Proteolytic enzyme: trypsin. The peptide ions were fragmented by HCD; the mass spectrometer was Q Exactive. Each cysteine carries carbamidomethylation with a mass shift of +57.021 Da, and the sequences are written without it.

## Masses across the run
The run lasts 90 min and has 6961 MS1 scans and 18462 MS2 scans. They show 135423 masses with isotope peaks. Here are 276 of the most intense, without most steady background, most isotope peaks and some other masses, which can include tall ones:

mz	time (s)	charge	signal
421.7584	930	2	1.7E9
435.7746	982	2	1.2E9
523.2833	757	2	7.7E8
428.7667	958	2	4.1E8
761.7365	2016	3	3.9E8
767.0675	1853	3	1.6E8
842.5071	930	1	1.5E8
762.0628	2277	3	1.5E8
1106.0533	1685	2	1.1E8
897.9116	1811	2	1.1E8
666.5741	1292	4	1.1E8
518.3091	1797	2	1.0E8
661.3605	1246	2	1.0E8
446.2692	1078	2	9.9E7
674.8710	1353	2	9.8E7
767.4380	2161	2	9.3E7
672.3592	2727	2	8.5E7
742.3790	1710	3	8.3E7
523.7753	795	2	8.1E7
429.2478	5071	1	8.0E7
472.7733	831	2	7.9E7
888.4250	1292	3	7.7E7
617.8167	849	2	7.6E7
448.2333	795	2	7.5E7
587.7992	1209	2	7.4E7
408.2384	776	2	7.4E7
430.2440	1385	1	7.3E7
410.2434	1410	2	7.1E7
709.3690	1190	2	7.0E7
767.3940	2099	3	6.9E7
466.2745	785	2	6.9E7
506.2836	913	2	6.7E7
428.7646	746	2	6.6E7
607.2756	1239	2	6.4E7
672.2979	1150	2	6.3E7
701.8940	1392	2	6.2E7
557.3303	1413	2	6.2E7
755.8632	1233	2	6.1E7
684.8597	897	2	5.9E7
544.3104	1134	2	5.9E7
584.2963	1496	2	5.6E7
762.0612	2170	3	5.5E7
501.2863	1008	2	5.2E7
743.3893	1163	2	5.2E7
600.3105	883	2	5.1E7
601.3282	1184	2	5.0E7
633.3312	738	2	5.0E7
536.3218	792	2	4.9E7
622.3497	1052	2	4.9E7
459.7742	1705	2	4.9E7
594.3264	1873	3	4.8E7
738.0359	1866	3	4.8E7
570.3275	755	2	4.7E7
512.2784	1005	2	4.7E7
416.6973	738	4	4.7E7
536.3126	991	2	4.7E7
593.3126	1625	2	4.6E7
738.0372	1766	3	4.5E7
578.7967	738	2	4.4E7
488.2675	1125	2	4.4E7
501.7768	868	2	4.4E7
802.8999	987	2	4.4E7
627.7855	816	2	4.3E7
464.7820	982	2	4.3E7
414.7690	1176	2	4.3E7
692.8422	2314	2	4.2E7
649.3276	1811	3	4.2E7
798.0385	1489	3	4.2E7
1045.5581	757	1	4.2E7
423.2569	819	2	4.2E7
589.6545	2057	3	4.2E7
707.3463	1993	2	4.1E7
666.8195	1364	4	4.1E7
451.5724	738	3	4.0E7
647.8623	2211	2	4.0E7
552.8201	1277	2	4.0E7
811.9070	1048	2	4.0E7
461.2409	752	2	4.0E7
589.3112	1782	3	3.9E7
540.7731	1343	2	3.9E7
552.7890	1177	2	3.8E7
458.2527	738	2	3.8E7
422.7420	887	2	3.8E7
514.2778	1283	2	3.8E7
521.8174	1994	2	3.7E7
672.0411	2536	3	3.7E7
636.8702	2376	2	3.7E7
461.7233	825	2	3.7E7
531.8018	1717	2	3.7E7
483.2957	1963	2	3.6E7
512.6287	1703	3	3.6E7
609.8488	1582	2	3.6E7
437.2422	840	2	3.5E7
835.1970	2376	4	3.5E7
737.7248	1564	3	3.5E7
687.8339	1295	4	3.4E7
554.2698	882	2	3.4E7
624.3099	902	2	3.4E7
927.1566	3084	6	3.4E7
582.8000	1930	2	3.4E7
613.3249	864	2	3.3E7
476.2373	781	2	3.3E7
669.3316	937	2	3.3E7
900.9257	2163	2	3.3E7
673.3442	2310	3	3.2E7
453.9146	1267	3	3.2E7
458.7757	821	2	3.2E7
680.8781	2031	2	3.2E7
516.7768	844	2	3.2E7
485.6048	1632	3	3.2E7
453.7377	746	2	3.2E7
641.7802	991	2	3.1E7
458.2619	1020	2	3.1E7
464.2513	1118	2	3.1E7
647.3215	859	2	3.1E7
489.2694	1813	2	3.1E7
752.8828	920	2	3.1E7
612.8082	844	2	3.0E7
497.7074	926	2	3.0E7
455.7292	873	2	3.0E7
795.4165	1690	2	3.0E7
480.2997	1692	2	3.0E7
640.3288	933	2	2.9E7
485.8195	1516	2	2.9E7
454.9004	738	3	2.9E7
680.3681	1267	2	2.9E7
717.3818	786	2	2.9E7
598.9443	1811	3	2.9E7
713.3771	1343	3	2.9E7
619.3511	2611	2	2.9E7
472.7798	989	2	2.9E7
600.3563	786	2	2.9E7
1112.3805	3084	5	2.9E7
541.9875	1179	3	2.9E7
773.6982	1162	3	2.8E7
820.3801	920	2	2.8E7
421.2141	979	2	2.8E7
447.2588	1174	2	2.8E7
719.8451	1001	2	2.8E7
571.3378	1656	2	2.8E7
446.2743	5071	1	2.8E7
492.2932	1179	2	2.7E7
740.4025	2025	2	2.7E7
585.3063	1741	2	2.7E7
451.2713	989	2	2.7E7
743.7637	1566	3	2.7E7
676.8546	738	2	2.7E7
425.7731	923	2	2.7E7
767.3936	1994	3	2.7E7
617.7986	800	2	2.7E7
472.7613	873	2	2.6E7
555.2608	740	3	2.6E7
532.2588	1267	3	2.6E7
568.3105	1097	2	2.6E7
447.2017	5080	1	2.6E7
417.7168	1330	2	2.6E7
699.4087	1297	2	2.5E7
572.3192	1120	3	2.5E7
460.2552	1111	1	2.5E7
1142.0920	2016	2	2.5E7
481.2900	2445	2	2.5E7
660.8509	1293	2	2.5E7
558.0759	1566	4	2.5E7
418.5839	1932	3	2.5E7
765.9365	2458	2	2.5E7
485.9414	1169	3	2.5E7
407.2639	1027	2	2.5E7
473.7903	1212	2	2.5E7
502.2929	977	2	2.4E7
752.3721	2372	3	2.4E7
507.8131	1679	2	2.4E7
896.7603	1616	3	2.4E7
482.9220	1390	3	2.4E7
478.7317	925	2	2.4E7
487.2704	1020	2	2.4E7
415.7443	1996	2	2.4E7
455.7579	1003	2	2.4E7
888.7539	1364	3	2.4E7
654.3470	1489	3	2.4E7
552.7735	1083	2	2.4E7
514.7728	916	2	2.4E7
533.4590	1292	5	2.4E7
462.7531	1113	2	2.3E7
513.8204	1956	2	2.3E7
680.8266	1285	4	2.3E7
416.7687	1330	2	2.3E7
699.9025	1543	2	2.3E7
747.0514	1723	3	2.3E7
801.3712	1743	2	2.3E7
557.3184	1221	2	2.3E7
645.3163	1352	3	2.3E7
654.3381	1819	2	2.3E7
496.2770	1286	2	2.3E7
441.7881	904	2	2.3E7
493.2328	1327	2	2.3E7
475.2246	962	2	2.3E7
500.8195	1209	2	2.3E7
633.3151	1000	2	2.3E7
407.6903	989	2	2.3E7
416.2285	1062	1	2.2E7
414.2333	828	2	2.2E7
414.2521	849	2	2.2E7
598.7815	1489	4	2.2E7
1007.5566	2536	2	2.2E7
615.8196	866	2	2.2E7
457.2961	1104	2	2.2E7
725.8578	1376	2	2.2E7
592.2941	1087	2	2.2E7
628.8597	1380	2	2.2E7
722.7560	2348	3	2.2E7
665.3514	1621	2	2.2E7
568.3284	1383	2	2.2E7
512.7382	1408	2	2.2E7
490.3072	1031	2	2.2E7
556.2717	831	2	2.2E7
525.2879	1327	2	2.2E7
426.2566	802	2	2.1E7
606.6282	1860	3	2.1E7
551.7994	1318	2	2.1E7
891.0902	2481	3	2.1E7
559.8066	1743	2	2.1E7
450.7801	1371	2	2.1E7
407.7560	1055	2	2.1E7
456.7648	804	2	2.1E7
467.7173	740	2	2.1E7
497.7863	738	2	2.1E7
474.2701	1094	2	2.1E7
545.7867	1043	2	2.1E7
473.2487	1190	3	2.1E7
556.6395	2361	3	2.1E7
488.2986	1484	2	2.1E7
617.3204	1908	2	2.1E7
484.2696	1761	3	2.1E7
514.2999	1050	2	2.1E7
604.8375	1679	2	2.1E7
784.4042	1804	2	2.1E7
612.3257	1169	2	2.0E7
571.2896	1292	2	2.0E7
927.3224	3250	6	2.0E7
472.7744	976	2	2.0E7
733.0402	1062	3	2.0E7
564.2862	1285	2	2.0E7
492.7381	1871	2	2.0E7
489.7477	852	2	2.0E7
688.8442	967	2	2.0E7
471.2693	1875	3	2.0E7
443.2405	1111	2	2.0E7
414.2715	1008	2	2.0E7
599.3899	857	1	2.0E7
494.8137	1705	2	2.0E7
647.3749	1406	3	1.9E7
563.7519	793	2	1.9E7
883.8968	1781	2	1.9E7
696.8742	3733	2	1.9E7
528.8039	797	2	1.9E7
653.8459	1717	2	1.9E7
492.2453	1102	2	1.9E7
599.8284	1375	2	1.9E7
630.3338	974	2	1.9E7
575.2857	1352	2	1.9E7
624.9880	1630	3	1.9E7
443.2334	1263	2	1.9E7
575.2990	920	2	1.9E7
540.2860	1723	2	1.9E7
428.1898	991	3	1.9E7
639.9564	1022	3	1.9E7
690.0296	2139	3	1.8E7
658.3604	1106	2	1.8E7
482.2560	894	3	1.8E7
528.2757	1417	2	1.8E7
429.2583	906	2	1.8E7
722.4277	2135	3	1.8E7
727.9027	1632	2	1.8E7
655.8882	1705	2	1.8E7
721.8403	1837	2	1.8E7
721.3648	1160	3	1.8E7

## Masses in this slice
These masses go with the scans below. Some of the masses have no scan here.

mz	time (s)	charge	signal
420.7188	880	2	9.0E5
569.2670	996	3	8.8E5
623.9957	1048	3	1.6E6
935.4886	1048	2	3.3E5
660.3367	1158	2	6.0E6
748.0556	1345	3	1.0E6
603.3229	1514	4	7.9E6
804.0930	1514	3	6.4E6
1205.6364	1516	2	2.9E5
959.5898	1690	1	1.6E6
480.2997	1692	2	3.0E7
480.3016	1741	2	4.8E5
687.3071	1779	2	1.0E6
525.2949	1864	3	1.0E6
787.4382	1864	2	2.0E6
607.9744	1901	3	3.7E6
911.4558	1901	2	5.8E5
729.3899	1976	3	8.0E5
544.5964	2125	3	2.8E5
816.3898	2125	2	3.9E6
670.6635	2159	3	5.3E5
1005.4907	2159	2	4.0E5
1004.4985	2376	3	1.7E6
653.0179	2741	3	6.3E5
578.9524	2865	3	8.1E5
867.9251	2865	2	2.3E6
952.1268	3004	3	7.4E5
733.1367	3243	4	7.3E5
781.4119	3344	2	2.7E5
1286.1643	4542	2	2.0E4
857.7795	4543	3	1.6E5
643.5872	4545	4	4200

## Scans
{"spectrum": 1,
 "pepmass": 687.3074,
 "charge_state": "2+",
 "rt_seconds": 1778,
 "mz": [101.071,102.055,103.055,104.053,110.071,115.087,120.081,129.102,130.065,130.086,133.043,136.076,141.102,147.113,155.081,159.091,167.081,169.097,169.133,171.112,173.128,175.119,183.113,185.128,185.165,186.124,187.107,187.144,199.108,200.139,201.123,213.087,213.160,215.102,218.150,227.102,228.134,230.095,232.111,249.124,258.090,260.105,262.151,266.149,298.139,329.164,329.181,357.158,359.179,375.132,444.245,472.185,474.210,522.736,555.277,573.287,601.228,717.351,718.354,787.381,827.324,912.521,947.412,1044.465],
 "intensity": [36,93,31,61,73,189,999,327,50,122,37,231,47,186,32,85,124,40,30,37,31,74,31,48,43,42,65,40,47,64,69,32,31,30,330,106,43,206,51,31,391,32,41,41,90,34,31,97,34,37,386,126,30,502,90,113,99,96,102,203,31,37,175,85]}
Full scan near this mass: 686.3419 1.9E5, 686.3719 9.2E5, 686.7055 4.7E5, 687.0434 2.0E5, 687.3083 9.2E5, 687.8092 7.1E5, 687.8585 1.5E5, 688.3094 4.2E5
Proposed sequence: [-17.0265]-QAFPCVDEPEAK
Conf.: high
Interpreted peaks: 101.071 = imm(Q), 102.055 = imm(E), 120.081 = imm(F), 129.102 = y1-H2O, 130.086 = y1-NH3, 133.043 = imm(C(cam)), 147.113 = y1, 155.081 = a2, 187.107 = internal-VD-CO, 199.108 = internal-EP-CO, 200.139 = y2-H2O, 201.123 = y2-NH3, 215.102 = internal-VD, 218.150 = y2, 227.102 = internal-EP, 230.095 = internal-PC-CO, 232.111 = internal-CV-CO, 258.090 = internal-PC, 260.105 = internal-CV, 298.139 = internal-PEA, 329.181 = y3-H2O, 357.158 = internal-PCV, 375.132 = internal-CVD, 444.245 = y4, 472.185 = internal-PCVD, 474.210 = y8++, 522.736 = y9++, 555.277 = y5-H2O, 573.287 = y5, 601.228 = internal-PCVDE, 787.381 = y7, 947.412 = y8, 1044.465 = y9

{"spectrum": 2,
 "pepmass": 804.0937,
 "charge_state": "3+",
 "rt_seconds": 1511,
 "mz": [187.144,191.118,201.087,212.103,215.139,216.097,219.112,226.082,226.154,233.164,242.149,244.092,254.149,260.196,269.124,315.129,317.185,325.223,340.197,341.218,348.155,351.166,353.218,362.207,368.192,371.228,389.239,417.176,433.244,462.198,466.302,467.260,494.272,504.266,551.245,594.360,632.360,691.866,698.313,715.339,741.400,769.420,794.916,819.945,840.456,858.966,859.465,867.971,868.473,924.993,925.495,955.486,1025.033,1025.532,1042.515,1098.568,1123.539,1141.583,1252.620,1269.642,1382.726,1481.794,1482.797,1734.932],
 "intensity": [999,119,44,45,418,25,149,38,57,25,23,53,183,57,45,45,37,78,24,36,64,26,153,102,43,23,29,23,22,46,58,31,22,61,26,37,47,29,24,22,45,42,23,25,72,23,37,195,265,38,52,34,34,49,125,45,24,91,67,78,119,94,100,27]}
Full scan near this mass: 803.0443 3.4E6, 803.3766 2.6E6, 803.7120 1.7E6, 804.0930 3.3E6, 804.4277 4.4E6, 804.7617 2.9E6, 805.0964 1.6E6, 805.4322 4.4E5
Proposed sequence: TLFAENPGVVIQVSDAHKDELK
Conf.: high
Interpreted peaks: 187.144 = a2, 191.118 = internal-FA-CO, 201.087 = internal-AE, 212.103 = internal-NP, 215.139 = b2, 216.097 = internal-EN-CO, 219.112 = internal-FA, 226.082 = internal-EN-H2O, 242.149 = internal-IQ, 244.092 = internal-EN, 254.149 = internal-PGV, 260.196 = y2, 269.124 = internal-NPG, 315.129 = internal-AEN, 341.218 = internal-VIQ, 348.155 = internal-FAE, 353.218 = internal-PGVV, 362.207 = b3, 368.192 = internal-NPGV, 371.228 = y3-H2O, 389.239 = y3, 433.244 = b4, 462.198 = internal-FAEN, 466.302 = internal-PGVVI, 504.266 = y4, 594.360 = internal-PGVVIQ, 632.360 = y5, 691.866 = y12++, 741.400 = y13++, 769.420 = y6, 840.456 = y7, 858.966 = y16-H2O++, 859.465 = y16-NH3++, 867.971 = y16++, 868.473 = y16++ iso1, 924.993 = y17++, 925.495 = y17++ iso1, 955.486 = y8, 1025.033 = y19++, 1025.532 = y19++ iso1, 1042.515 = y9, 1098.568 = y20++, 1141.583 = y10, 1252.620 = y11-NH3, 1269.642 = y11, 1382.726 = y12, 1481.794 = y13, 1482.797 = y13 iso1, 1734.932 = y16

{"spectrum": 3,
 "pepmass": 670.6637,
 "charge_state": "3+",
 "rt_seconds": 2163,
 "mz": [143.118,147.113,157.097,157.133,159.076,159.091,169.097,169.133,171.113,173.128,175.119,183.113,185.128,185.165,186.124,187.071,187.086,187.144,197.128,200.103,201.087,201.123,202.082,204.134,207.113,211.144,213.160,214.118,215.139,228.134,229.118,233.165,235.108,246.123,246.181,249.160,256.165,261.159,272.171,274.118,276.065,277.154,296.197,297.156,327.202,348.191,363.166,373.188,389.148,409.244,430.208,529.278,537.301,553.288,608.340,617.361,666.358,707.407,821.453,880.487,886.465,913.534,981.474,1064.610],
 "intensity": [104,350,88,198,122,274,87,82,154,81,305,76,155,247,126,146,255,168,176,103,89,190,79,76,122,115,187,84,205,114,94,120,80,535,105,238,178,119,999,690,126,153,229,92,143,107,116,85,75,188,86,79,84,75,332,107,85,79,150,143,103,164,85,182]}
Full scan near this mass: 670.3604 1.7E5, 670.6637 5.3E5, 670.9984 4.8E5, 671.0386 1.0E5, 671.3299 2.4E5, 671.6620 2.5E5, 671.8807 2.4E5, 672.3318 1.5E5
Proposed sequence: SWVGVVAENSCNVAQYVK
Conf.: high
Interpreted peaks: 147.113 = y1, 159.091 = imm(W), 246.123 = a2, 246.181 = y2, 256.165 = internal-VGV, 274.118 = b2, 327.202 = internal-GVVA, 363.166 = internal-AQY, 373.188 = b3, 409.244 = y3, 430.208 = b4, 529.278 = b5, 537.301 = y4, 608.340 = y5, 707.407 = y6, 821.453 = y7, 981.474 = y8

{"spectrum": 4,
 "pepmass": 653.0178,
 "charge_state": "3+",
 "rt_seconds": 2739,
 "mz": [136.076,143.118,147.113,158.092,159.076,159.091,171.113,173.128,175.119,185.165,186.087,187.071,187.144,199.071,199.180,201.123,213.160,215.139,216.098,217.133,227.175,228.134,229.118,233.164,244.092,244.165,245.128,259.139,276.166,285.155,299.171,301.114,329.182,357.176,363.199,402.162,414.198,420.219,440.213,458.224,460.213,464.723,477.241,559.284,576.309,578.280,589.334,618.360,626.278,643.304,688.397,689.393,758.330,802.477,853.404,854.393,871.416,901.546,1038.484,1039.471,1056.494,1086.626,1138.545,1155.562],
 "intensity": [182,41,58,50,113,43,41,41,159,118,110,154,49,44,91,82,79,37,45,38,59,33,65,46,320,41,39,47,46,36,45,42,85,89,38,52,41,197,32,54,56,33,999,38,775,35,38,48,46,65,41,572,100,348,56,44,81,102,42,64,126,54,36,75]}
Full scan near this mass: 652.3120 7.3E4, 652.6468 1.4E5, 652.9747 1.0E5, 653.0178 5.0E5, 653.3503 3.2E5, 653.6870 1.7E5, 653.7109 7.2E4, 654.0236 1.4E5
Proposed sequence: DAGLTNADLGQVLLVGGSTR
Conf.: high
Interpreted peaks: 143.118 = internal-GL-CO, 158.092 = y1-NH3, 159.076 = a2, 171.113 = internal-GL, 175.119 = y1, 185.165 = internal-VL-CO, 186.087 = internal-NA, 187.071 = b2, 187.144 = internal-LT-CO, 199.180 = internal-LL-CO, 201.123 = internal-DL-CO, 213.160 = internal-VL, 215.139 = internal-LT, 216.098 = a3, 227.175 = internal-LL, 228.134 = internal-QV, 229.118 = internal-DL, 244.092 = b3, 259.139 = y2-NH3, 276.166 = y2, 285.155 = internal-GQV, 299.171 = internal-LGQ, 301.114 = internal-NAD, 329.182 = a4, 357.176 = b4, 363.199 = y3, 402.162 = internal-TNAD, 414.198 = internal-NADL, 420.219 = y4, 440.213 = b5-H2O, 458.224 = b5, 460.213 = y5-NH3, 477.241 = y5, 559.284 = y6-NH3, 576.309 = y6, 626.278 = b7-NH3, 643.304 = b7, 689.393 = y7, 758.330 = b8, 802.477 = y8, 853.404 = b9-H2O, 854.393 = b9-NH3, 871.416 = b9, 901.546 = y9, 1038.484 = b11-H2O, 1039.471 = b11-NH3, 1056.494 = b11, 1086.626 = y11, 1138.545 = b12-NH3, 1155.562 = b12

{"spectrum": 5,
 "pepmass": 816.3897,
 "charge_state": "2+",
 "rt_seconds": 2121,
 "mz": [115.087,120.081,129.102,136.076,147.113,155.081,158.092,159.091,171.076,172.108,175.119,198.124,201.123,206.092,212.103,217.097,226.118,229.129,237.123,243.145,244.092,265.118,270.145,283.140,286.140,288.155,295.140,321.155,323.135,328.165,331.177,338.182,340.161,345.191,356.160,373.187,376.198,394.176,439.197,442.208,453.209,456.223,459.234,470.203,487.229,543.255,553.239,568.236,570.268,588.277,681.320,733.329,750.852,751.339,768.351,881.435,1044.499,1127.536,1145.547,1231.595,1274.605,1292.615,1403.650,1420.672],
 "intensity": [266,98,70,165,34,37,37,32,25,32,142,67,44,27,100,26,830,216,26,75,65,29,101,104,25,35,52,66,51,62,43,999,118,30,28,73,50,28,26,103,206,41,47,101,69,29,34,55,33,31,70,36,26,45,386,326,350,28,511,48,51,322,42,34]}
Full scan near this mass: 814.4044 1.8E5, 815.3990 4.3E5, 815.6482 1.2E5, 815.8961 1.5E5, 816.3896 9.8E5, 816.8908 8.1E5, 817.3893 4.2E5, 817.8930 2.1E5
Proposed sequence: GGPQFTYISLDDYR
Conf.: high
Interpreted peaks: 120.081 = imm(F), 136.076 = imm(Y), 155.081 = internal-GP, 158.092 = y1-NH3, 175.119 = y1, 198.124 = internal-PQ-CO, 201.123 = internal-IS, 212.103 = b3, 226.118 = internal-PQ, 237.123 = internal-TY-CO, 265.118 = internal-TY, 283.140 = internal-GPQ, 321.155 = y2-NH3, 323.135 = b4-NH3, 338.182 = y2, 340.161 = b4, 373.187 = internal-PQF, 453.209 = y3, 459.234 = a5, 470.203 = b5-NH3, 487.229 = b5, 568.236 = y4, 570.268 = b6-H2O, 588.277 = b6, 681.320 = y5, 733.329 = b7-H2O, 750.852 = y12-NH3++, 751.339 = b7, 768.351 = y6, 881.435 = y7, 1044.499 = y8, 1127.536 = y9-H2O, 1145.547 = y9, 1274.605 = y10-H2O, 1292.615 = y10, 1403.650 = y11-NH3, 1420.672 = y11

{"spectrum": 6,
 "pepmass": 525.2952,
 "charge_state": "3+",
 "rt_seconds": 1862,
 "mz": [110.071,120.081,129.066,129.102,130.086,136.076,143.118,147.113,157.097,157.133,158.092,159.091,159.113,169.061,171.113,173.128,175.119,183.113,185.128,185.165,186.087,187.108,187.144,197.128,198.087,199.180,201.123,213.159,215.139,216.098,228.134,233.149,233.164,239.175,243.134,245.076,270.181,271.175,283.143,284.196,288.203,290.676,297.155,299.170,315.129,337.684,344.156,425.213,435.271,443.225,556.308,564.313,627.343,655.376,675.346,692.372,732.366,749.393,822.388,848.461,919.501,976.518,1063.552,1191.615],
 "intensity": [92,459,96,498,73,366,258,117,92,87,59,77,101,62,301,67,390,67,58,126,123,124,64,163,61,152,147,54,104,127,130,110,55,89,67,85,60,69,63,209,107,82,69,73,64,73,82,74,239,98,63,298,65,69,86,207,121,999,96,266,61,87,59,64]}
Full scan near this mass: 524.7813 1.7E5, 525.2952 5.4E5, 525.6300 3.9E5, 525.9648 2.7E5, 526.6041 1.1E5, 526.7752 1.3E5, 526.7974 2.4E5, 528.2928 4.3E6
Proposed sequence: VAIVGASGAVGQEFLR
Conf.: high
Interpreted peaks: 120.081 = imm(F), 129.066 = internal-GA, 129.102 = internal-VG-CO, 143.118 = a2, 157.097 = internal-VG, 157.133 = internal-AI-CO, 158.092 = y1-NH3, 171.113 = b2, 175.119 = y1, 185.128 = internal-AI, 185.165 = internal-IV-CO, 186.087 = internal-GQ, 198.087 = internal-GAS-H2O, 213.159 = internal-IV, 216.098 = internal-GAS, 228.134 = internal-VGA, 270.181 = internal-IVG, 271.175 = y2-NH3, 284.196 = b3, 288.203 = y2, 315.129 = internal-GQE, 337.684 = y5-H2O++, 435.271 = y3, 564.313 = y4, 655.376 = b8, 675.346 = y5-NH3, 692.372 = y5, 732.366 = y6-NH3, 749.393 = y6, 848.461 = y7, 919.501 = y8, 976.518 = y9, 1063.552 = y10, 1191.615 = y12

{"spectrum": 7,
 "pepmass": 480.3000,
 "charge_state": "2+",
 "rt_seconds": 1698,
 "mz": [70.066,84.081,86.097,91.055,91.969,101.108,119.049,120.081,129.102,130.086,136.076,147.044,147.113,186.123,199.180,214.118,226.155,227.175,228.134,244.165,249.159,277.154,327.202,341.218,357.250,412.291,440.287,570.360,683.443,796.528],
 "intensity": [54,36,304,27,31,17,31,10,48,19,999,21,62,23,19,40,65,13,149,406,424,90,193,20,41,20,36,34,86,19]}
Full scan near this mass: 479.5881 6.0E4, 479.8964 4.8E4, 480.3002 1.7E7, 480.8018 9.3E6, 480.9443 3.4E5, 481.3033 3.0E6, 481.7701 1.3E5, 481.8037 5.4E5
Proposed sequence: VQVLYIPK
Conf.: fairly high
Interpreted peaks: 70.066 = imm(P), 84.081 = imm(K-NH3), 86.097 = imm(L/I), 101.108 = imm(K), 129.102 = y1-H2O, 130.086 = y1-NH3, 136.076 = imm(Y), 147.113 = y1, 226.155 = y2-H2O, 228.134 = b2, 244.165 = y2, 249.159 = internal-LY-CO, 277.154 = internal-LY, 327.202 = b3, 341.218 = internal-QVL, 357.250 = y3, 412.291 = a4, 440.287 = b4

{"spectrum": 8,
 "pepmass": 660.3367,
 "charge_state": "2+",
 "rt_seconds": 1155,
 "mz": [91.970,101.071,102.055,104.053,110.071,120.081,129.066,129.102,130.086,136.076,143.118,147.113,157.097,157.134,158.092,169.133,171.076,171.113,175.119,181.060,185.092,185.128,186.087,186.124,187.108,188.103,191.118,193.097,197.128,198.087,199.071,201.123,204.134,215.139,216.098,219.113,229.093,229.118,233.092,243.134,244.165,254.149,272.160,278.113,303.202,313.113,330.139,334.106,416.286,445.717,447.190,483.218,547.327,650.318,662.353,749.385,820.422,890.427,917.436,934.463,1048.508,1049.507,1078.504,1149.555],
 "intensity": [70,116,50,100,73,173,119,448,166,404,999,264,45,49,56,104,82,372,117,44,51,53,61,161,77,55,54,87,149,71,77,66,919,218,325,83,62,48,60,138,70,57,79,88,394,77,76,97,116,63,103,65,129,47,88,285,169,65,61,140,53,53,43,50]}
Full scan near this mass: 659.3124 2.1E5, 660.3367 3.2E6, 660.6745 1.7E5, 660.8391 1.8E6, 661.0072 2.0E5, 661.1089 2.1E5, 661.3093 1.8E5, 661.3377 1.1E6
Proposed sequence: GITNNASDMLVGK
Conf.: high
Interpreted peaks: 104.053 = imm(M), 129.102 = y1-H2O, 130.086 = y1-NH3, 143.118 = a2, 147.113 = y1, 157.097 = internal-VG, 158.092 = internal-NA-CO, 171.113 = b2, 186.087 = internal-NA, 186.124 = y2-H2O, 187.108 = y2-NH3, 188.103 = internal-TN-CO, 197.128 = internal-IT-H2O, 198.087 = internal-TN-H2O, 204.134 = y2, 215.139 = internal-IT, 216.098 = internal-TN, 229.093 = internal-NN, 244.165 = a3, 254.149 = b3-H2O, 272.160 = b3, 303.202 = y3, 330.139 = internal-TNN, 334.106 = internal-SDM, 416.286 = y4, 447.190 = internal-SDML, 483.218 = b5-NH3, 547.327 = y5, 662.353 = y6, 749.385 = y7, 820.422 = y8, 917.436 = y9-NH3, 934.463 = y9, 1048.508 = y10, 1049.507 = y10 iso1, 1149.555 = y11

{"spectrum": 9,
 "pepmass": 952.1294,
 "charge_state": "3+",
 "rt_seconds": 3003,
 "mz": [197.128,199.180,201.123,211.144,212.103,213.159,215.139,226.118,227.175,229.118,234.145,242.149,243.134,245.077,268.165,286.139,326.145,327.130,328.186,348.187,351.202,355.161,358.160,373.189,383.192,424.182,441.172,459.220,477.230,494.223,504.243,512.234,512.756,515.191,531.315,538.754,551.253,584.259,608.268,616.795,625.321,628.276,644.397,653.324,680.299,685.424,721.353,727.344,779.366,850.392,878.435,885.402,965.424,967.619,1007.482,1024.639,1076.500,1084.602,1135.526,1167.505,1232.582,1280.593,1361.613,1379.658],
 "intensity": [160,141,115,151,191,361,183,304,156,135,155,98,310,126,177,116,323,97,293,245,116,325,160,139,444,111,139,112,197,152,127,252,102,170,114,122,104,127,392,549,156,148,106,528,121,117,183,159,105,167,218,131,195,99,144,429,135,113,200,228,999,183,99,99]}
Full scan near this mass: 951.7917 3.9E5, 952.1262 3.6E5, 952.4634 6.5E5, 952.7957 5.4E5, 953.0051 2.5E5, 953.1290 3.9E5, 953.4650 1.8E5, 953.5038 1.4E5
Proposed sequence: VLDPNNPQECLVLEPGLDEIMENSK picked at isotope +1
Conf.: high
Interpreted peaks: 201.123 = internal-LD-CO, 212.103 = internal-PN, 213.159 = b2, 215.139 = internal-LE-CO, 226.118 = internal-PQ, 229.118 = internal-LD, 234.145 = y2, 243.134 = internal-LE, 245.077 = internal-DE, 268.165 = internal-PGL, 286.139 = internal-GLD, 326.145 = internal-PNN, 327.130 = internal-DPN, 328.186 = b3, 348.187 = y3, 355.161 = internal-PQE, 358.160 = internal-LDE, 373.189 = internal-CLV, 383.192 = internal-PGLD, 441.172 = internal-DPNN, 459.220 = y4-H2O, 477.230 = y4, 512.234 = internal-PGLDE, 515.191 = internal-PQEC, 551.253 = internal-PNNPQ, 608.268 = y5, 616.795 = y11++, 625.321 = internal-PGLDEI, 628.276 = internal-PQECL, 653.324 = b6, 680.299 = internal-PNNPQE, 721.353 = y6, 727.344 = internal-PQECLV, 850.392 = y7, 878.435 = b8, 965.424 = y8, 1007.482 = b9, 1135.526 = y10, 1167.505 = b10, 1232.582 = y11, 1280.593 = b11, 1361.613 = y12, 1379.658 = b12

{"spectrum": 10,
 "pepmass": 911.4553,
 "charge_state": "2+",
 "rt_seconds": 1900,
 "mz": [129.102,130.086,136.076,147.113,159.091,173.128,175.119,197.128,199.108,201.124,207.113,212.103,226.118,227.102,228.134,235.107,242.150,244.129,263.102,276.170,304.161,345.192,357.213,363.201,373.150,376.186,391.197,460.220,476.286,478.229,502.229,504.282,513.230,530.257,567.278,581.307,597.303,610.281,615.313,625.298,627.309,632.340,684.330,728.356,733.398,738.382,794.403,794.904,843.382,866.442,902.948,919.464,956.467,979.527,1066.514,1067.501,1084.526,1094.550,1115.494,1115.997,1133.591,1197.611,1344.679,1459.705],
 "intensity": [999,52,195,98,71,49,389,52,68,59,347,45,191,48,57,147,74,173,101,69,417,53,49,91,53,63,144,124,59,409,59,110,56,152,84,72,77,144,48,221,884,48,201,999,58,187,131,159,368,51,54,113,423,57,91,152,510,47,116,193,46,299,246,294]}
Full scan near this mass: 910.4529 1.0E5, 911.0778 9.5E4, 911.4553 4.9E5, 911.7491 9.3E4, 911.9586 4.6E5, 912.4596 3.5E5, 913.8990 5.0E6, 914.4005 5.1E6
Proposed sequence: SFKDFLQLDTPPEER
Conf.: high
Interpreted peaks: 175.119 = y1, 199.108 = internal-TP, 207.113 = a2, 227.102 = internal-PE, 235.107 = b2, 242.150 = internal-LQ, 244.129 = internal-KD, 263.102 = internal-DF, 276.170 = internal-FK, 304.161 = y2, 345.192 = b3-H2O, 363.201 = b3, 376.186 = internal-DFL, 391.197 = internal-FKD, 460.220 = b4-H2O, 478.229 = b4, 504.282 = internal-KDFL, 513.230 = y4-NH3, 530.257 = y4, 597.303 = a5, 610.281 = y5-NH3, 625.298 = b5, 627.309 = y5, 728.356 = y6, 738.382 = b6, 794.403 = y13++, 794.904 = y13++ iso1, 843.382 = y7, 866.442 = b7, 902.948 = precursor-NH3++, 956.467 = y8, 979.527 = b8, 1066.514 = y9-H2O, 1067.501 = y9-NH3, 1084.526 = y9, 1094.550 = b9, 1197.611 = y10, 1344.679 = y11, 1459.705 = y12

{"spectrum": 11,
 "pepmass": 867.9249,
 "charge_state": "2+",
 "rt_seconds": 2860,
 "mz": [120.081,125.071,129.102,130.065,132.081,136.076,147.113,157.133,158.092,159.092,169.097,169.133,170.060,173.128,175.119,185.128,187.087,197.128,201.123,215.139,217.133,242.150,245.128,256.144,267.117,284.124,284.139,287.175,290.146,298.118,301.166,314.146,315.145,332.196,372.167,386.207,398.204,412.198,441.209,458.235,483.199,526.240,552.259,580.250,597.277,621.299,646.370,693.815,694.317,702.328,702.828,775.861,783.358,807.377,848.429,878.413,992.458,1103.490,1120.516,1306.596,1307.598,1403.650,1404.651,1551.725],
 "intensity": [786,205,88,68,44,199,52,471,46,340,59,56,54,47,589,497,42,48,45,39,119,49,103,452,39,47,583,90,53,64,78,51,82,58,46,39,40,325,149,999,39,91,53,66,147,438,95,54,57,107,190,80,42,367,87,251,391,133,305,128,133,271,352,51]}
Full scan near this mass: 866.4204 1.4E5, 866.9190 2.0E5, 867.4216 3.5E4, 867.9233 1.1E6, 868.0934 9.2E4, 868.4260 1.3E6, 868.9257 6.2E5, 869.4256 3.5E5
Proposed sequence: AIFPWQNAWYPADR
Conf.: high
Interpreted peaks: 120.081 = imm(F), 136.076 = imm(Y), 157.133 = a2, 158.092 = y1-NH3, 159.092 = imm(W), 169.097 = internal-PA, 175.119 = y1, 185.128 = b2, 217.133 = internal-FP-CO, 245.128 = internal-FP, 256.144 = internal-PW-CO, 284.124 = internal-PAD, 284.139 = internal-PW, 290.146 = y2, 314.146 = internal-QNA, 315.145 = internal-WQ, 332.196 = b3, 372.167 = internal-NAW, 412.198 = internal-PWQ, 441.209 = y4-NH3, 458.235 = y4, 526.240 = internal-PWQN, 597.277 = internal-PWQNA, 621.299 = y5, 693.815 = y11-NH3++, 694.317 = y11-NH3++ iso1, 702.328 = y11++, 775.861 = y12++, 783.358 = internal-PWQNAW, 807.377 = y6, 878.413 = y7, 992.458 = y8, 1103.490 = y9-NH3, 1120.516 = y9, 1306.596 = y10, 1307.598 = y10 iso1, 1403.650 = y11, 1404.651 = y11 iso1

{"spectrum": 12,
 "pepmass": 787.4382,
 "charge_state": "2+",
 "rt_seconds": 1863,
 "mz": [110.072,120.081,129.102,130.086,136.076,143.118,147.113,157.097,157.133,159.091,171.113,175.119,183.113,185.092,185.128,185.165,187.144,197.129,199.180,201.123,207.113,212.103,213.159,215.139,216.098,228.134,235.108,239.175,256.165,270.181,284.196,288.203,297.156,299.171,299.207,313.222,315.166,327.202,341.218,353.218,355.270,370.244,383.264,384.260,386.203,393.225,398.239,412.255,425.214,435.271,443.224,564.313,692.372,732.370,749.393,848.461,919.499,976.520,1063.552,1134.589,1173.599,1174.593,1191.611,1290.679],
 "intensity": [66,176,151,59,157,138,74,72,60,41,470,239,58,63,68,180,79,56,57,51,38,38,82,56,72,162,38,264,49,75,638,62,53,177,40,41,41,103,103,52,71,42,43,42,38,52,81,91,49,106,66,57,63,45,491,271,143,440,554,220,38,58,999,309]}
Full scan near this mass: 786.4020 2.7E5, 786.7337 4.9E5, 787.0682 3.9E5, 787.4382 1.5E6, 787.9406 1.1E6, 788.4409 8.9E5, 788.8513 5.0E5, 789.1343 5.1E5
Same neutral mass as scan 6, at another charge and at about the same time. Shared peaks include scan 6's y4, y5, y6, y7, y8, y9, y10 and y12.
Proposed sequence: VAIVGASGAVGQEFLR
Conf.: high
Interpreted peaks: 120.081 = imm(F), 129.102 = internal-VG-CO, 143.118 = a2, 157.097 = internal-VG, 157.133 = internal-AI-CO, 171.113 = b2, 175.119 = y1, 185.128 = internal-AI, 185.165 = internal-IV-CO, 213.159 = internal-IV, 216.098 = internal-GAS, 228.134 = internal-VGA, 270.181 = internal-IVG, 284.196 = b3, 288.203 = y2, 315.166 = internal-VGAS, 341.218 = internal-AIVG, 355.270 = a4, 383.264 = b4, 435.271 = y3, 564.313 = y4, 692.372 = y5, 732.370 = y6-NH3, 749.393 = y6, 848.461 = y7, 919.499 = y8, 976.520 = y9, 1063.552 = y10, 1134.589 = y11, 1173.599 = y12-H2O, 1174.593 = y12-NH3, 1191.611 = y12, 1290.679 = y13

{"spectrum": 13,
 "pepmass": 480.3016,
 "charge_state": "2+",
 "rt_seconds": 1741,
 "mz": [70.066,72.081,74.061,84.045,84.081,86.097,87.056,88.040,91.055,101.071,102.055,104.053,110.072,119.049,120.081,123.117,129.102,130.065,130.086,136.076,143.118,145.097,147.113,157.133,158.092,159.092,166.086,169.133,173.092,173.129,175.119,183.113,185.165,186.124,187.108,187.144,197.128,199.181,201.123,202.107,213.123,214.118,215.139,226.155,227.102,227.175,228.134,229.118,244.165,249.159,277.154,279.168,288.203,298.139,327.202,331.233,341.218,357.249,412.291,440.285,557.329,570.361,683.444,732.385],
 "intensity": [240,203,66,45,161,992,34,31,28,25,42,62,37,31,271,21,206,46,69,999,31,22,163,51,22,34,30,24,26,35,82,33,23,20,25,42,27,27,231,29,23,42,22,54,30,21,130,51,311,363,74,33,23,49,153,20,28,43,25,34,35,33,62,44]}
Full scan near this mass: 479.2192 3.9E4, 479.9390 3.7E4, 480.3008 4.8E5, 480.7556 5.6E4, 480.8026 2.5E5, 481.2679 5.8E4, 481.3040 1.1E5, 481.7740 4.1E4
The same precursor as scan 7. Recurring here: that scan's b2, b3, b4, y1, y2 and y3.
Proposed sequence: VQVLYIPK
Conf.: medium
Interpreted peaks: 70.066 = imm(P), 72.081 = imm(V), 84.045 = imm(Q-NH3), 84.081 = imm(K-NH3), 86.097 = imm(L/I), 101.071 = imm(Q), 129.102 = y1-H2O, 130.086 = y1-NH3, 136.076 = imm(Y), 147.113 = y1, 226.155 = y2-H2O, 228.134 = b2, 244.165 = y2, 249.159 = internal-LY-CO, 277.154 = internal-LY, 327.202 = b3, 341.218 = internal-QVL, 357.249 = y3, 412.291 = a4, 440.285 = b4

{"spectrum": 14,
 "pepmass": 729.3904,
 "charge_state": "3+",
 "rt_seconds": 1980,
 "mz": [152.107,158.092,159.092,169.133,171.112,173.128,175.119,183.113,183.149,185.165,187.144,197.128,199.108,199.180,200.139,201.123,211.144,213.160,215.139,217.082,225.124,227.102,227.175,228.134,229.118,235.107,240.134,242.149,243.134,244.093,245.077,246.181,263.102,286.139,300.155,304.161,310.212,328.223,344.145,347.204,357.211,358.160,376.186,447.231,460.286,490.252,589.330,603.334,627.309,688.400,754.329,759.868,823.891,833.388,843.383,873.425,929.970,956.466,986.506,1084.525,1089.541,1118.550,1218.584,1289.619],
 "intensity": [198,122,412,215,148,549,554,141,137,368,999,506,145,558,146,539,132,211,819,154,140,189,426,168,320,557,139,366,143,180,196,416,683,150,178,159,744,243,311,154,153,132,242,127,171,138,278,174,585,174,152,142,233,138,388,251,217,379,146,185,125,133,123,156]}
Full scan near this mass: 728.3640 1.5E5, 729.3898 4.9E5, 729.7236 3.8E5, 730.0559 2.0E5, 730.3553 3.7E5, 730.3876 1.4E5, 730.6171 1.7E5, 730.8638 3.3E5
Proposed sequence: LTILVEDLAEKQDDIDEVK
Conf.: high
Interpreted peaks: 187.144 = a2, 197.128 = b2-H2O, 215.139 = b2, 246.181 = y2, 300.155 = internal-DLA, 310.212 = b3-H2O, 328.223 = b3, 344.145 = internal-VED, 357.211 = y3-H2O, 358.160 = internal-EDL, 490.252 = y4, 603.334 = y5, 823.891 = y14++, 833.388 = y7, 873.425 = y15++, 929.970 = y16++, 986.506 = y17++, 1089.541 = y9, 1218.584 = y10, 1289.619 = y11

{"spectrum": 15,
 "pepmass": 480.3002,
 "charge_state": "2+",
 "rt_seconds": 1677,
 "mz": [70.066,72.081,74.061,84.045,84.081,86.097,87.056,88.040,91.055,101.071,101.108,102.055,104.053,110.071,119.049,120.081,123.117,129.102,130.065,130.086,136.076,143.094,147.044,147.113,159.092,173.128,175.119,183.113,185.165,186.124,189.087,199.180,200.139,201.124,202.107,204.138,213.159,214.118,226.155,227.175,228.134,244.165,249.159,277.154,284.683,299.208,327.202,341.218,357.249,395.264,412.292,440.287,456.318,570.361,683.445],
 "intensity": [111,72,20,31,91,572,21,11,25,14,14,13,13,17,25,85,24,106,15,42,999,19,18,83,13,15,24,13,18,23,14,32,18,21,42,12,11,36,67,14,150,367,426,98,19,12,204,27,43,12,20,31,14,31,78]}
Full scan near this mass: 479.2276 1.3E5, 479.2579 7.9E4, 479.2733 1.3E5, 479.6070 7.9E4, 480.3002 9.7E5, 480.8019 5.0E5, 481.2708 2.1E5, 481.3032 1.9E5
The same precursor as scan 7 and at about the same time. Recurring here: scan 7's b2, b3, b4, y1, y2 and y3.
Proposed sequence: VQVLYIPK
Conf.: medium
Interpreted peaks: 70.066 = imm(P), 72.081 = imm(V), 84.045 = imm(Q-NH3), 84.081 = imm(K-NH3), 86.097 = imm(L/I), 101.071 = imm(Q), 101.108 = imm(K), 129.102 = y1-H2O, 130.086 = y1-NH3, 136.076 = imm(Y), 147.113 = y1, 185.165 = internal-VL-CO, 200.139 = a2, 213.159 = internal-VL, 226.155 = y2-H2O, 228.134 = b2, 244.165 = y2, 249.159 = internal-LY-CO, 277.154 = internal-LY, 299.208 = a3, 327.202 = b3, 341.218 = internal-QVL, 357.249 = y3, 412.292 = a4, 440.287 = b4

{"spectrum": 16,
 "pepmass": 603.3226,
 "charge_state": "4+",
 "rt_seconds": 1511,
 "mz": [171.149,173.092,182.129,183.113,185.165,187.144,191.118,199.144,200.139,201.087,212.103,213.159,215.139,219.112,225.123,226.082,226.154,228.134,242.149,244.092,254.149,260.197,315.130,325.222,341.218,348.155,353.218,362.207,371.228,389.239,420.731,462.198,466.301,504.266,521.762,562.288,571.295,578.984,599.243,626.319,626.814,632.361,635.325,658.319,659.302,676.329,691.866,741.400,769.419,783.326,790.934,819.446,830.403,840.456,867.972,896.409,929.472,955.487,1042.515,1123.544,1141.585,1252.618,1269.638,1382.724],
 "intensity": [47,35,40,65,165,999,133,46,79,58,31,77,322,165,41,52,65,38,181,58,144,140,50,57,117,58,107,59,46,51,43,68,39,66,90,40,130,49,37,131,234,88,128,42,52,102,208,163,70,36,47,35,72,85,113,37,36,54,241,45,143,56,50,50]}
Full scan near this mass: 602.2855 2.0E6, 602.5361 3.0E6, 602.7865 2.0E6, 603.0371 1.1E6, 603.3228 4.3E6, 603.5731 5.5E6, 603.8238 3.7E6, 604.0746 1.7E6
The same neutral mass as scan 2, at another charge and at about the same time. Recurring here: scan 2's y8, y9, y10, y11, y12, y12++, y13++ and y16++.
Proposed sequence: TLFAENPGVVIQVSDAHKDELK
Conf.: high
Interpreted peaks: 171.149 = internal-VV-CO, 173.092 = internal-AE-CO, 185.165 = internal-VI-CO, 187.144 = a2, 191.118 = internal-FA-CO, 199.144 = internal-VV, 200.139 = internal-QV-CO, 201.087 = internal-AE, 212.103 = internal-NP, 213.159 = internal-VI, 215.139 = b2, 219.112 = internal-FA, 226.082 = internal-EN-H2O, 228.134 = internal-QV, 242.149 = internal-IQ, 244.092 = internal-EN, 254.149 = internal-PGV, 260.197 = y2, 315.130 = internal-AEN, 341.218 = internal-VIQ, 348.155 = internal-FAE, 353.218 = internal-PGVV, 362.207 = b3, 371.228 = y3-H2O, 389.239 = y3, 420.731 = y7++, 462.198 = internal-FAEN, 466.301 = internal-PGVVI, 504.266 = y4, 521.762 = y9++, 562.288 = b5, 571.295 = y10++, 578.984 = y16+++, 626.319 = y11-H2O++, 626.814 = y11-NH3++, 632.361 = y5, 635.325 = y11++, 658.319 = b6-H2O, 659.302 = b6-NH3, 676.329 = b6, 691.866 = y12++, 741.400 = y13++, 769.419 = y6, 790.934 = y14++, 819.446 = y15++, 830.403 = b8, 840.456 = y7, 867.972 = y16++, 929.472 = b9, 955.487 = y8, 1042.515 = y9, 1141.585 = y10, 1252.618 = y11-NH3, 1269.638 = y11, 1382.724 = y12

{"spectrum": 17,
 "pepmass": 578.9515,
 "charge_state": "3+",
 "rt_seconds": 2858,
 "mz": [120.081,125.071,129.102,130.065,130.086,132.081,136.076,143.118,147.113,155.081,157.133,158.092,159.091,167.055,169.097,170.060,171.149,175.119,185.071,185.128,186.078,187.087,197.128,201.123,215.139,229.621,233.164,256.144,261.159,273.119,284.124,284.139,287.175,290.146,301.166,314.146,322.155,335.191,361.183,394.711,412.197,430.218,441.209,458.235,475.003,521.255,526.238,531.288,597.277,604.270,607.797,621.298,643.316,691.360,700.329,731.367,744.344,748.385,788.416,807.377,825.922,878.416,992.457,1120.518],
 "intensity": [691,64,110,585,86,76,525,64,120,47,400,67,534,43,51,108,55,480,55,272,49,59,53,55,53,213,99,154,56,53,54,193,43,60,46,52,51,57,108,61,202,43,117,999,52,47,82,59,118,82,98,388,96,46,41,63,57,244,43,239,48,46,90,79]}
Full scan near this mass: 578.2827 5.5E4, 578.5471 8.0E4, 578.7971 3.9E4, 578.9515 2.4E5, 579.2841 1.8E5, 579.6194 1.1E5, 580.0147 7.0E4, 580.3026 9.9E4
Same neutral mass as scan 11, at another charge and at about the same time. The peaks in common include scan 11's y1, y2, y4, y5, y6, y7, y8 and y9.
Proposed sequence: AIFPWQNAWYPADR
Conf.: high
Interpreted peaks: 120.081 = imm(F), 136.076 = imm(Y), 157.133 = a2, 158.092 = y1-NH3, 159.091 = imm(W), 169.097 = internal-PA, 175.119 = y1, 185.128 = b2, 229.621 = y4++, 233.164 = internal-IF-CO, 256.144 = internal-PW-CO, 261.159 = internal-IF, 273.119 = y2-NH3, 284.124 = internal-PAD, 284.139 = internal-PW, 290.146 = y2, 314.146 = internal-QNA, 361.183 = y3, 412.197 = internal-PWQ, 441.209 = y4-NH3, 458.235 = y4, 526.238 = internal-PWQN, 597.277 = internal-PWQNA, 604.270 = y5-NH3, 621.298 = y5, 807.377 = y6, 878.416 = y7, 992.457 = y8, 1120.518 = y9

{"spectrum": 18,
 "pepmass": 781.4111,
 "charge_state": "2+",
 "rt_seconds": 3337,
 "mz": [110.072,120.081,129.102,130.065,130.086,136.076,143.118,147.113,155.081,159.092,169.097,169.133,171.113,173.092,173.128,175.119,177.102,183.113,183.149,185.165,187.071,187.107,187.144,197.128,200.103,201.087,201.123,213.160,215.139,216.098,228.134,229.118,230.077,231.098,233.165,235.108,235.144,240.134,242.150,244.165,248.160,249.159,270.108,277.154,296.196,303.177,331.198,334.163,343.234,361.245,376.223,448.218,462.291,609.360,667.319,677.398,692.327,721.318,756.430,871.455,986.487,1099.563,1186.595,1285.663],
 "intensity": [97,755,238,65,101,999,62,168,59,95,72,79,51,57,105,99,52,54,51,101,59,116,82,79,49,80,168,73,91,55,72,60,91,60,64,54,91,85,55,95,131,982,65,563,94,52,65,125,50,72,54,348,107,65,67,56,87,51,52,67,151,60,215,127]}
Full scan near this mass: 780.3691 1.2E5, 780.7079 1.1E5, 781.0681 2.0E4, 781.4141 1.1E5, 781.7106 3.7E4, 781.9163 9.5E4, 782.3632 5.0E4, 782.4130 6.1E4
Proposed sequence: LYVSLDDFFTITK
Conf.: high
Interpreted peaks: 120.081 = imm(F), 129.102 = y1-H2O, 130.086 = y1-NH3, 136.076 = imm(Y), 147.113 = y1, 169.097 = internal-VS-H2O, 173.128 = internal-SL-CO, 183.113 = internal-SL-H2O, 187.107 = internal-VS, 187.144 = internal-TI-CO, 197.128 = internal-TI-H2O, 201.123 = internal-SL, 215.139 = internal-TI, 229.118 = internal-LD, 248.160 = y2, 249.159 = a2, 277.154 = b2, 343.234 = y3-H2O, 361.245 = y3, 376.223 = b3, 462.291 = y4, 609.360 = y5, 756.430 = y6, 871.455 = y7, 986.487 = y8, 1099.563 = y9, 1186.595 = y10, 1285.663 = y11

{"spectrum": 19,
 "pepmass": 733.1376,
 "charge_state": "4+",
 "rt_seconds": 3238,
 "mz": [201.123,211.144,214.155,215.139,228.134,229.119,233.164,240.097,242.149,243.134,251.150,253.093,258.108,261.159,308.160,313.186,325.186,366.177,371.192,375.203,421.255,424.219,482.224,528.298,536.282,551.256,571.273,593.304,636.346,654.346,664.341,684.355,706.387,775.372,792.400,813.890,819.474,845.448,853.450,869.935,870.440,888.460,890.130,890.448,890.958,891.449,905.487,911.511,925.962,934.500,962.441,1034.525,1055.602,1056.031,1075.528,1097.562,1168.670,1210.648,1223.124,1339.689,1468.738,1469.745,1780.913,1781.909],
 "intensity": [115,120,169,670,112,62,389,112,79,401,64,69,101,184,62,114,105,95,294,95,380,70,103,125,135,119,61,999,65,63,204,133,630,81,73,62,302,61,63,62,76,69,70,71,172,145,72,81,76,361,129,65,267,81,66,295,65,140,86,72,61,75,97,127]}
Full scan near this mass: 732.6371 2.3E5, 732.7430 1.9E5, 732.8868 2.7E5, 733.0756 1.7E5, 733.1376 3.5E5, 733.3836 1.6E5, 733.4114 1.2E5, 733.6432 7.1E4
Proposed sequence: IEQIANLDHIPSKEELYDILGDFVR picked at isotope +2
Conf.: high
Interpreted peaks: 201.123 = internal-LD-CO, 211.144 = internal-IP, 214.155 = internal-QI-CO, 215.139 = a2, 228.134 = internal-NL, 229.119 = internal-LD, 240.097 = internal-EQ-H2O, 242.149 = internal-QI, 243.134 = b2, 251.150 = internal-HI, 253.093 = internal-DH, 258.108 = internal-EQ, 313.186 = internal-QIA, 366.177 = internal-LDH, 371.192 = b3, 421.255 = y3, 536.282 = y4, 571.273 = internal-PSKEE, 593.304 = y5, 684.355 = internal-PSKEEL, 706.387 = y6, 819.474 = y7, 890.958 = y15++, 934.500 = y8, 1034.525 = b9, 1097.562 = y9, 1210.648 = y10, 1339.689 = y11, 1468.738 = y12, 1469.745 = y12 iso1, 1780.913 = y15, 1781.909 = y15 iso1

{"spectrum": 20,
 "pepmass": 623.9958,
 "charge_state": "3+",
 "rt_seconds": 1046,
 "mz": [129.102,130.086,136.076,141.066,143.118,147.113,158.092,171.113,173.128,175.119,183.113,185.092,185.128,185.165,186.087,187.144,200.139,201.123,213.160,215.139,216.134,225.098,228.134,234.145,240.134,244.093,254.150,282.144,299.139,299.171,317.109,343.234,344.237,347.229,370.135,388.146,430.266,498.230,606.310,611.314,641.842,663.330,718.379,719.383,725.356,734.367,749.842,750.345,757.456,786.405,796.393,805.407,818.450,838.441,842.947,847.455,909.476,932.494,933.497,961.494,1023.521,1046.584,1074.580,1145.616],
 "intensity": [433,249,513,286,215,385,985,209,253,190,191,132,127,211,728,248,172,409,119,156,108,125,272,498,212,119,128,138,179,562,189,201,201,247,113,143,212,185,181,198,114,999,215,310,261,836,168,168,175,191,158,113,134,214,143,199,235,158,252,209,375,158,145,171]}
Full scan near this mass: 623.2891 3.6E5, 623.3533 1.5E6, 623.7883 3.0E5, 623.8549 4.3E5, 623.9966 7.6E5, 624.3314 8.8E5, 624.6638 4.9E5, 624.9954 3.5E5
Proposed sequence: NAVSTNHAINLAGGSDISK picked at isotope +1
Conf.: fairly high
Interpreted peaks: 129.102 = y1-H2O, 130.086 = y1-NH3, 147.113 = y1, 158.092 = a2, 186.087 = b2, 216.134 = y2-H2O, 234.145 = y2, 299.171 = internal-AIN, 317.109 = internal-GGSD, 347.229 = y3, 606.310 = y6, 641.842 = y13++, 663.330 = y7, 734.367 = y8, 847.455 = y9, 961.494 = y10, 1074.580 = y11, 1145.616 = y12

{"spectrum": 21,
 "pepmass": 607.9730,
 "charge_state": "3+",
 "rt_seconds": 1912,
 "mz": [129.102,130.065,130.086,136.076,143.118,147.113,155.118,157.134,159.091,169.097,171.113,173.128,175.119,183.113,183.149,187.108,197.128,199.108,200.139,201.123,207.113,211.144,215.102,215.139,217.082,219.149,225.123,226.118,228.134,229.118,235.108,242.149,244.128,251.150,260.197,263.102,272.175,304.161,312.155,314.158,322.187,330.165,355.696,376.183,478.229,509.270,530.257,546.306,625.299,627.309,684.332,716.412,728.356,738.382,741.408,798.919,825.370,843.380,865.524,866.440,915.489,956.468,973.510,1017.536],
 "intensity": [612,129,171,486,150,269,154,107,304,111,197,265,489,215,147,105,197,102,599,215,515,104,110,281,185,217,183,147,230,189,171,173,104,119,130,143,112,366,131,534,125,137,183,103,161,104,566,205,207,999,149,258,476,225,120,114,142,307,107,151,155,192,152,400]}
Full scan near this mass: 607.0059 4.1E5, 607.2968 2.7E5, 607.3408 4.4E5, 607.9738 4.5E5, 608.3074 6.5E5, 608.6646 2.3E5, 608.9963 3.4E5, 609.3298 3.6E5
The same neutral mass as scan 10, in a different charge state and at about the same time. Recurring here: scan 10's b7, y1, y2, y4, y5, y6, y7 and y8.
Proposed sequence: SFKDFLQLDTPPEER
Conf.: high
Interpreted peaks: 175.119 = y1, 207.113 = a2, 235.108 = b2, 304.161 = y2, 312.155 = internal-LDT-H2O, 314.158 = y5++, 330.165 = internal-LDT, 478.229 = b4, 530.257 = y4, 625.299 = b5, 627.309 = y5, 728.356 = y6, 738.382 = b6, 825.370 = y7-H2O, 843.380 = y7, 866.440 = b7, 956.468 = y8

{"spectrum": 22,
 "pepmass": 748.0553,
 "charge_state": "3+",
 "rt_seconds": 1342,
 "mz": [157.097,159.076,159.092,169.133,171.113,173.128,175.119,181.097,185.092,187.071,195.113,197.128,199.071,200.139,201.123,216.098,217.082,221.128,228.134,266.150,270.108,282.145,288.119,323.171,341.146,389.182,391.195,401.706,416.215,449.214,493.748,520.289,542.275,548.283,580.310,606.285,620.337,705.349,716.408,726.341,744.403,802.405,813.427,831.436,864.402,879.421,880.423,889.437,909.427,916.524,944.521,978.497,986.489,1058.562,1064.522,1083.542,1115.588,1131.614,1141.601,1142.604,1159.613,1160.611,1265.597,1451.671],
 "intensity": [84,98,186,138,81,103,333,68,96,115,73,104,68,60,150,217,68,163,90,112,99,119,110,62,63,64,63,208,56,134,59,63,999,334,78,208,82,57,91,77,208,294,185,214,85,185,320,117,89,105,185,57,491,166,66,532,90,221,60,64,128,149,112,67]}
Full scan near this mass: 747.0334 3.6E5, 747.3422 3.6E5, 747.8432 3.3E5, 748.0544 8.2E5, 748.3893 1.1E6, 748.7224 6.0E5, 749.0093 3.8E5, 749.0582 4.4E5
Proposed sequence: RYEVPVSLNTPPSPVGSTADR
Conf.: high
Interpreted peaks: 157.097 = internal-VG, 159.076 = internal-AD-CO, 169.133 = internal-VP-CO, 173.128 = internal-SL-CO, 175.119 = y1, 181.097 = y3++, 185.092 = internal-PS, 187.071 = internal-AD, 195.113 = internal-PP, 197.128 = internal-VP, 200.139 = internal-LN-CO, 201.123 = internal-SL, 216.098 = internal-NT, 228.134 = internal-LN, 270.108 = internal-TAD-H2O, 282.145 = internal-PPS, 288.119 = internal-TAD, 323.171 = b5++, 401.706 = y8++, 416.215 = internal-SLNT, 449.214 = b3, 493.748 = y10++, 520.289 = a4, 542.275 = y11++, 548.283 = b4, 580.310 = b10++, 606.285 = y6, 705.349 = y7, 716.408 = a6, 744.403 = b6, 802.405 = y8, 813.427 = b7-H2O, 831.436 = b7, 889.437 = y9, 916.524 = a8, 944.521 = b8, 986.489 = y10, 1058.562 = b9, 1083.542 = y11, 1131.614 = a10, 1141.601 = b10-H2O, 1142.604 = b10-H2O iso1, 1159.613 = b10, 1160.611 = b10 iso1

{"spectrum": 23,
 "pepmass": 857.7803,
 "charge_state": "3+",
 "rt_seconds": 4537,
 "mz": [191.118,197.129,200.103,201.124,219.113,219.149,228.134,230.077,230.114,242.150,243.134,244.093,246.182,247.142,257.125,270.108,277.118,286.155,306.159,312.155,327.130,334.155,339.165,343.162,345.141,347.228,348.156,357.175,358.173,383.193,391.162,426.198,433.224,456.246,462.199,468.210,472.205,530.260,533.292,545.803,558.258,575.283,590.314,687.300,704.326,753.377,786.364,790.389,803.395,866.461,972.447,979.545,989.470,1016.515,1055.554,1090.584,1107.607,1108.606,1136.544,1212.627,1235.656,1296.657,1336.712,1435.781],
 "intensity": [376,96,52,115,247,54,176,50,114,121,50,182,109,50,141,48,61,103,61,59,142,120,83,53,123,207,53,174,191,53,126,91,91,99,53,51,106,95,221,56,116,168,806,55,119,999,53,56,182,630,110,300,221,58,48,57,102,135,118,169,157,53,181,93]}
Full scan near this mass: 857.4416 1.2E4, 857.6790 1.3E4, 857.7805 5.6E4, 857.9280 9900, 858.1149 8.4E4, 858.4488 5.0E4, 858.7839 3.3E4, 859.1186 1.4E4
Proposed sequence: AFENLEVWFVTGAQLLYGGETVK
Conf.: high
Interpreted peaks: 191.118 = a2, 200.103 = internal-AQ, 201.124 = internal-VT, 219.113 = b2, 219.149 = internal-FV-CO, 228.134 = internal-NL, 230.114 = internal-TGA, 242.150 = internal-QL, 243.134 = internal-LE, 244.093 = internal-EN, 246.182 = y2, 247.142 = internal-FV, 257.125 = internal-GAQ, 277.118 = internal-FE, 286.155 = internal-VW, 306.159 = internal-WF-CO, 334.155 = internal-WF, 339.165 = internal-ENL-H2O, 345.141 = internal-GGET, 347.228 = y3, 348.156 = b3, 357.175 = internal-ENL, 358.173 = internal-TGAQ, 391.162 = internal-FEN, 433.224 = internal-VWF, 456.246 = internal-NLEV, 462.199 = b4, 533.292 = y5, 558.258 = b5-NH3, 575.283 = b5, 590.314 = y6, 687.300 = b6-NH3, 704.326 = b6, 753.377 = y7, 786.364 = b7-NH3, 803.395 = b7, 866.461 = y8, 972.447 = b8-NH3, 979.545 = y9, 989.470 = b8, 1055.554 = y19++, 1090.584 = y10-NH3, 1107.607 = y10, 1108.606 = y10 iso1, 1136.544 = b9, 1235.656 = y12, 1336.712 = y13, 1435.781 = y14

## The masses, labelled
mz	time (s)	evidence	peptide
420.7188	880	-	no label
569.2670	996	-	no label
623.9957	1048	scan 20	NAVSTNHAINLAGGSDISK picked at isotope +1
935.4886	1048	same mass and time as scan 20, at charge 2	NAVSTNHAINLAGGSDISK picked at isotope +1
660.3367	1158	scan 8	GITNNASDMLVGK
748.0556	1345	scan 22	RYEVPVSLNTPPSPVGSTADR
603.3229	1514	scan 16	TLFAENPGVVIQVSDAHKDELK
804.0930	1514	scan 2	TLFAENPGVVIQVSDAHKDELK
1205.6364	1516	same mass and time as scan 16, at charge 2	TLFAENPGVVIQVSDAHKDELK
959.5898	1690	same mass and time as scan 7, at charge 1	VQVLYIPK
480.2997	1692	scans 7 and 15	VQVLYIPK
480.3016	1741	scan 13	VQVLYIPK (uncertain)
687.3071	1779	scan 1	[-17.0265]-QAFPCVDEPEAK
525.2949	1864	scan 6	VAIVGASGAVGQEFLR
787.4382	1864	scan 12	VAIVGASGAVGQEFLR
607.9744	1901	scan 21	SFKDFLQLDTPPEER
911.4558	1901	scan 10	SFKDFLQLDTPPEER
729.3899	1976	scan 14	LTILVEDLAEKQDDIDEVK
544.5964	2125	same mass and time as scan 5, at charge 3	GGPQFTYISLDDYR
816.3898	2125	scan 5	GGPQFTYISLDDYR
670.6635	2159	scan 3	SWVGVVAENSCNVAQYVK
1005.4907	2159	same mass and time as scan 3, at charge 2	SWVGVVAENSCNVAQYVK
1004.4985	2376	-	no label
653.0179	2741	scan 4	DAGLTNADLGQVLLVGGSTR
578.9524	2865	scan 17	AIFPWQNAWYPADR
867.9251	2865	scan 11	AIFPWQNAWYPADR
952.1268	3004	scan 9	VLDPNNPQECLVLEPGLDEIMENSK picked at isotope +1
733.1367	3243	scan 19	IEQIANLDHIPSKEELYDILGDFVR picked at isotope +2
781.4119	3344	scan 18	LYVSLDDFFTITK
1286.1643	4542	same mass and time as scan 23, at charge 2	AFENLEVWFVTGAQLLYGGETVK
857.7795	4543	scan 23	AFENLEVWFVTGAQLLYGGETVK
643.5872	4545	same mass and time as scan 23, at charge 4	AFENLEVWFVTGAQLLYGGETVK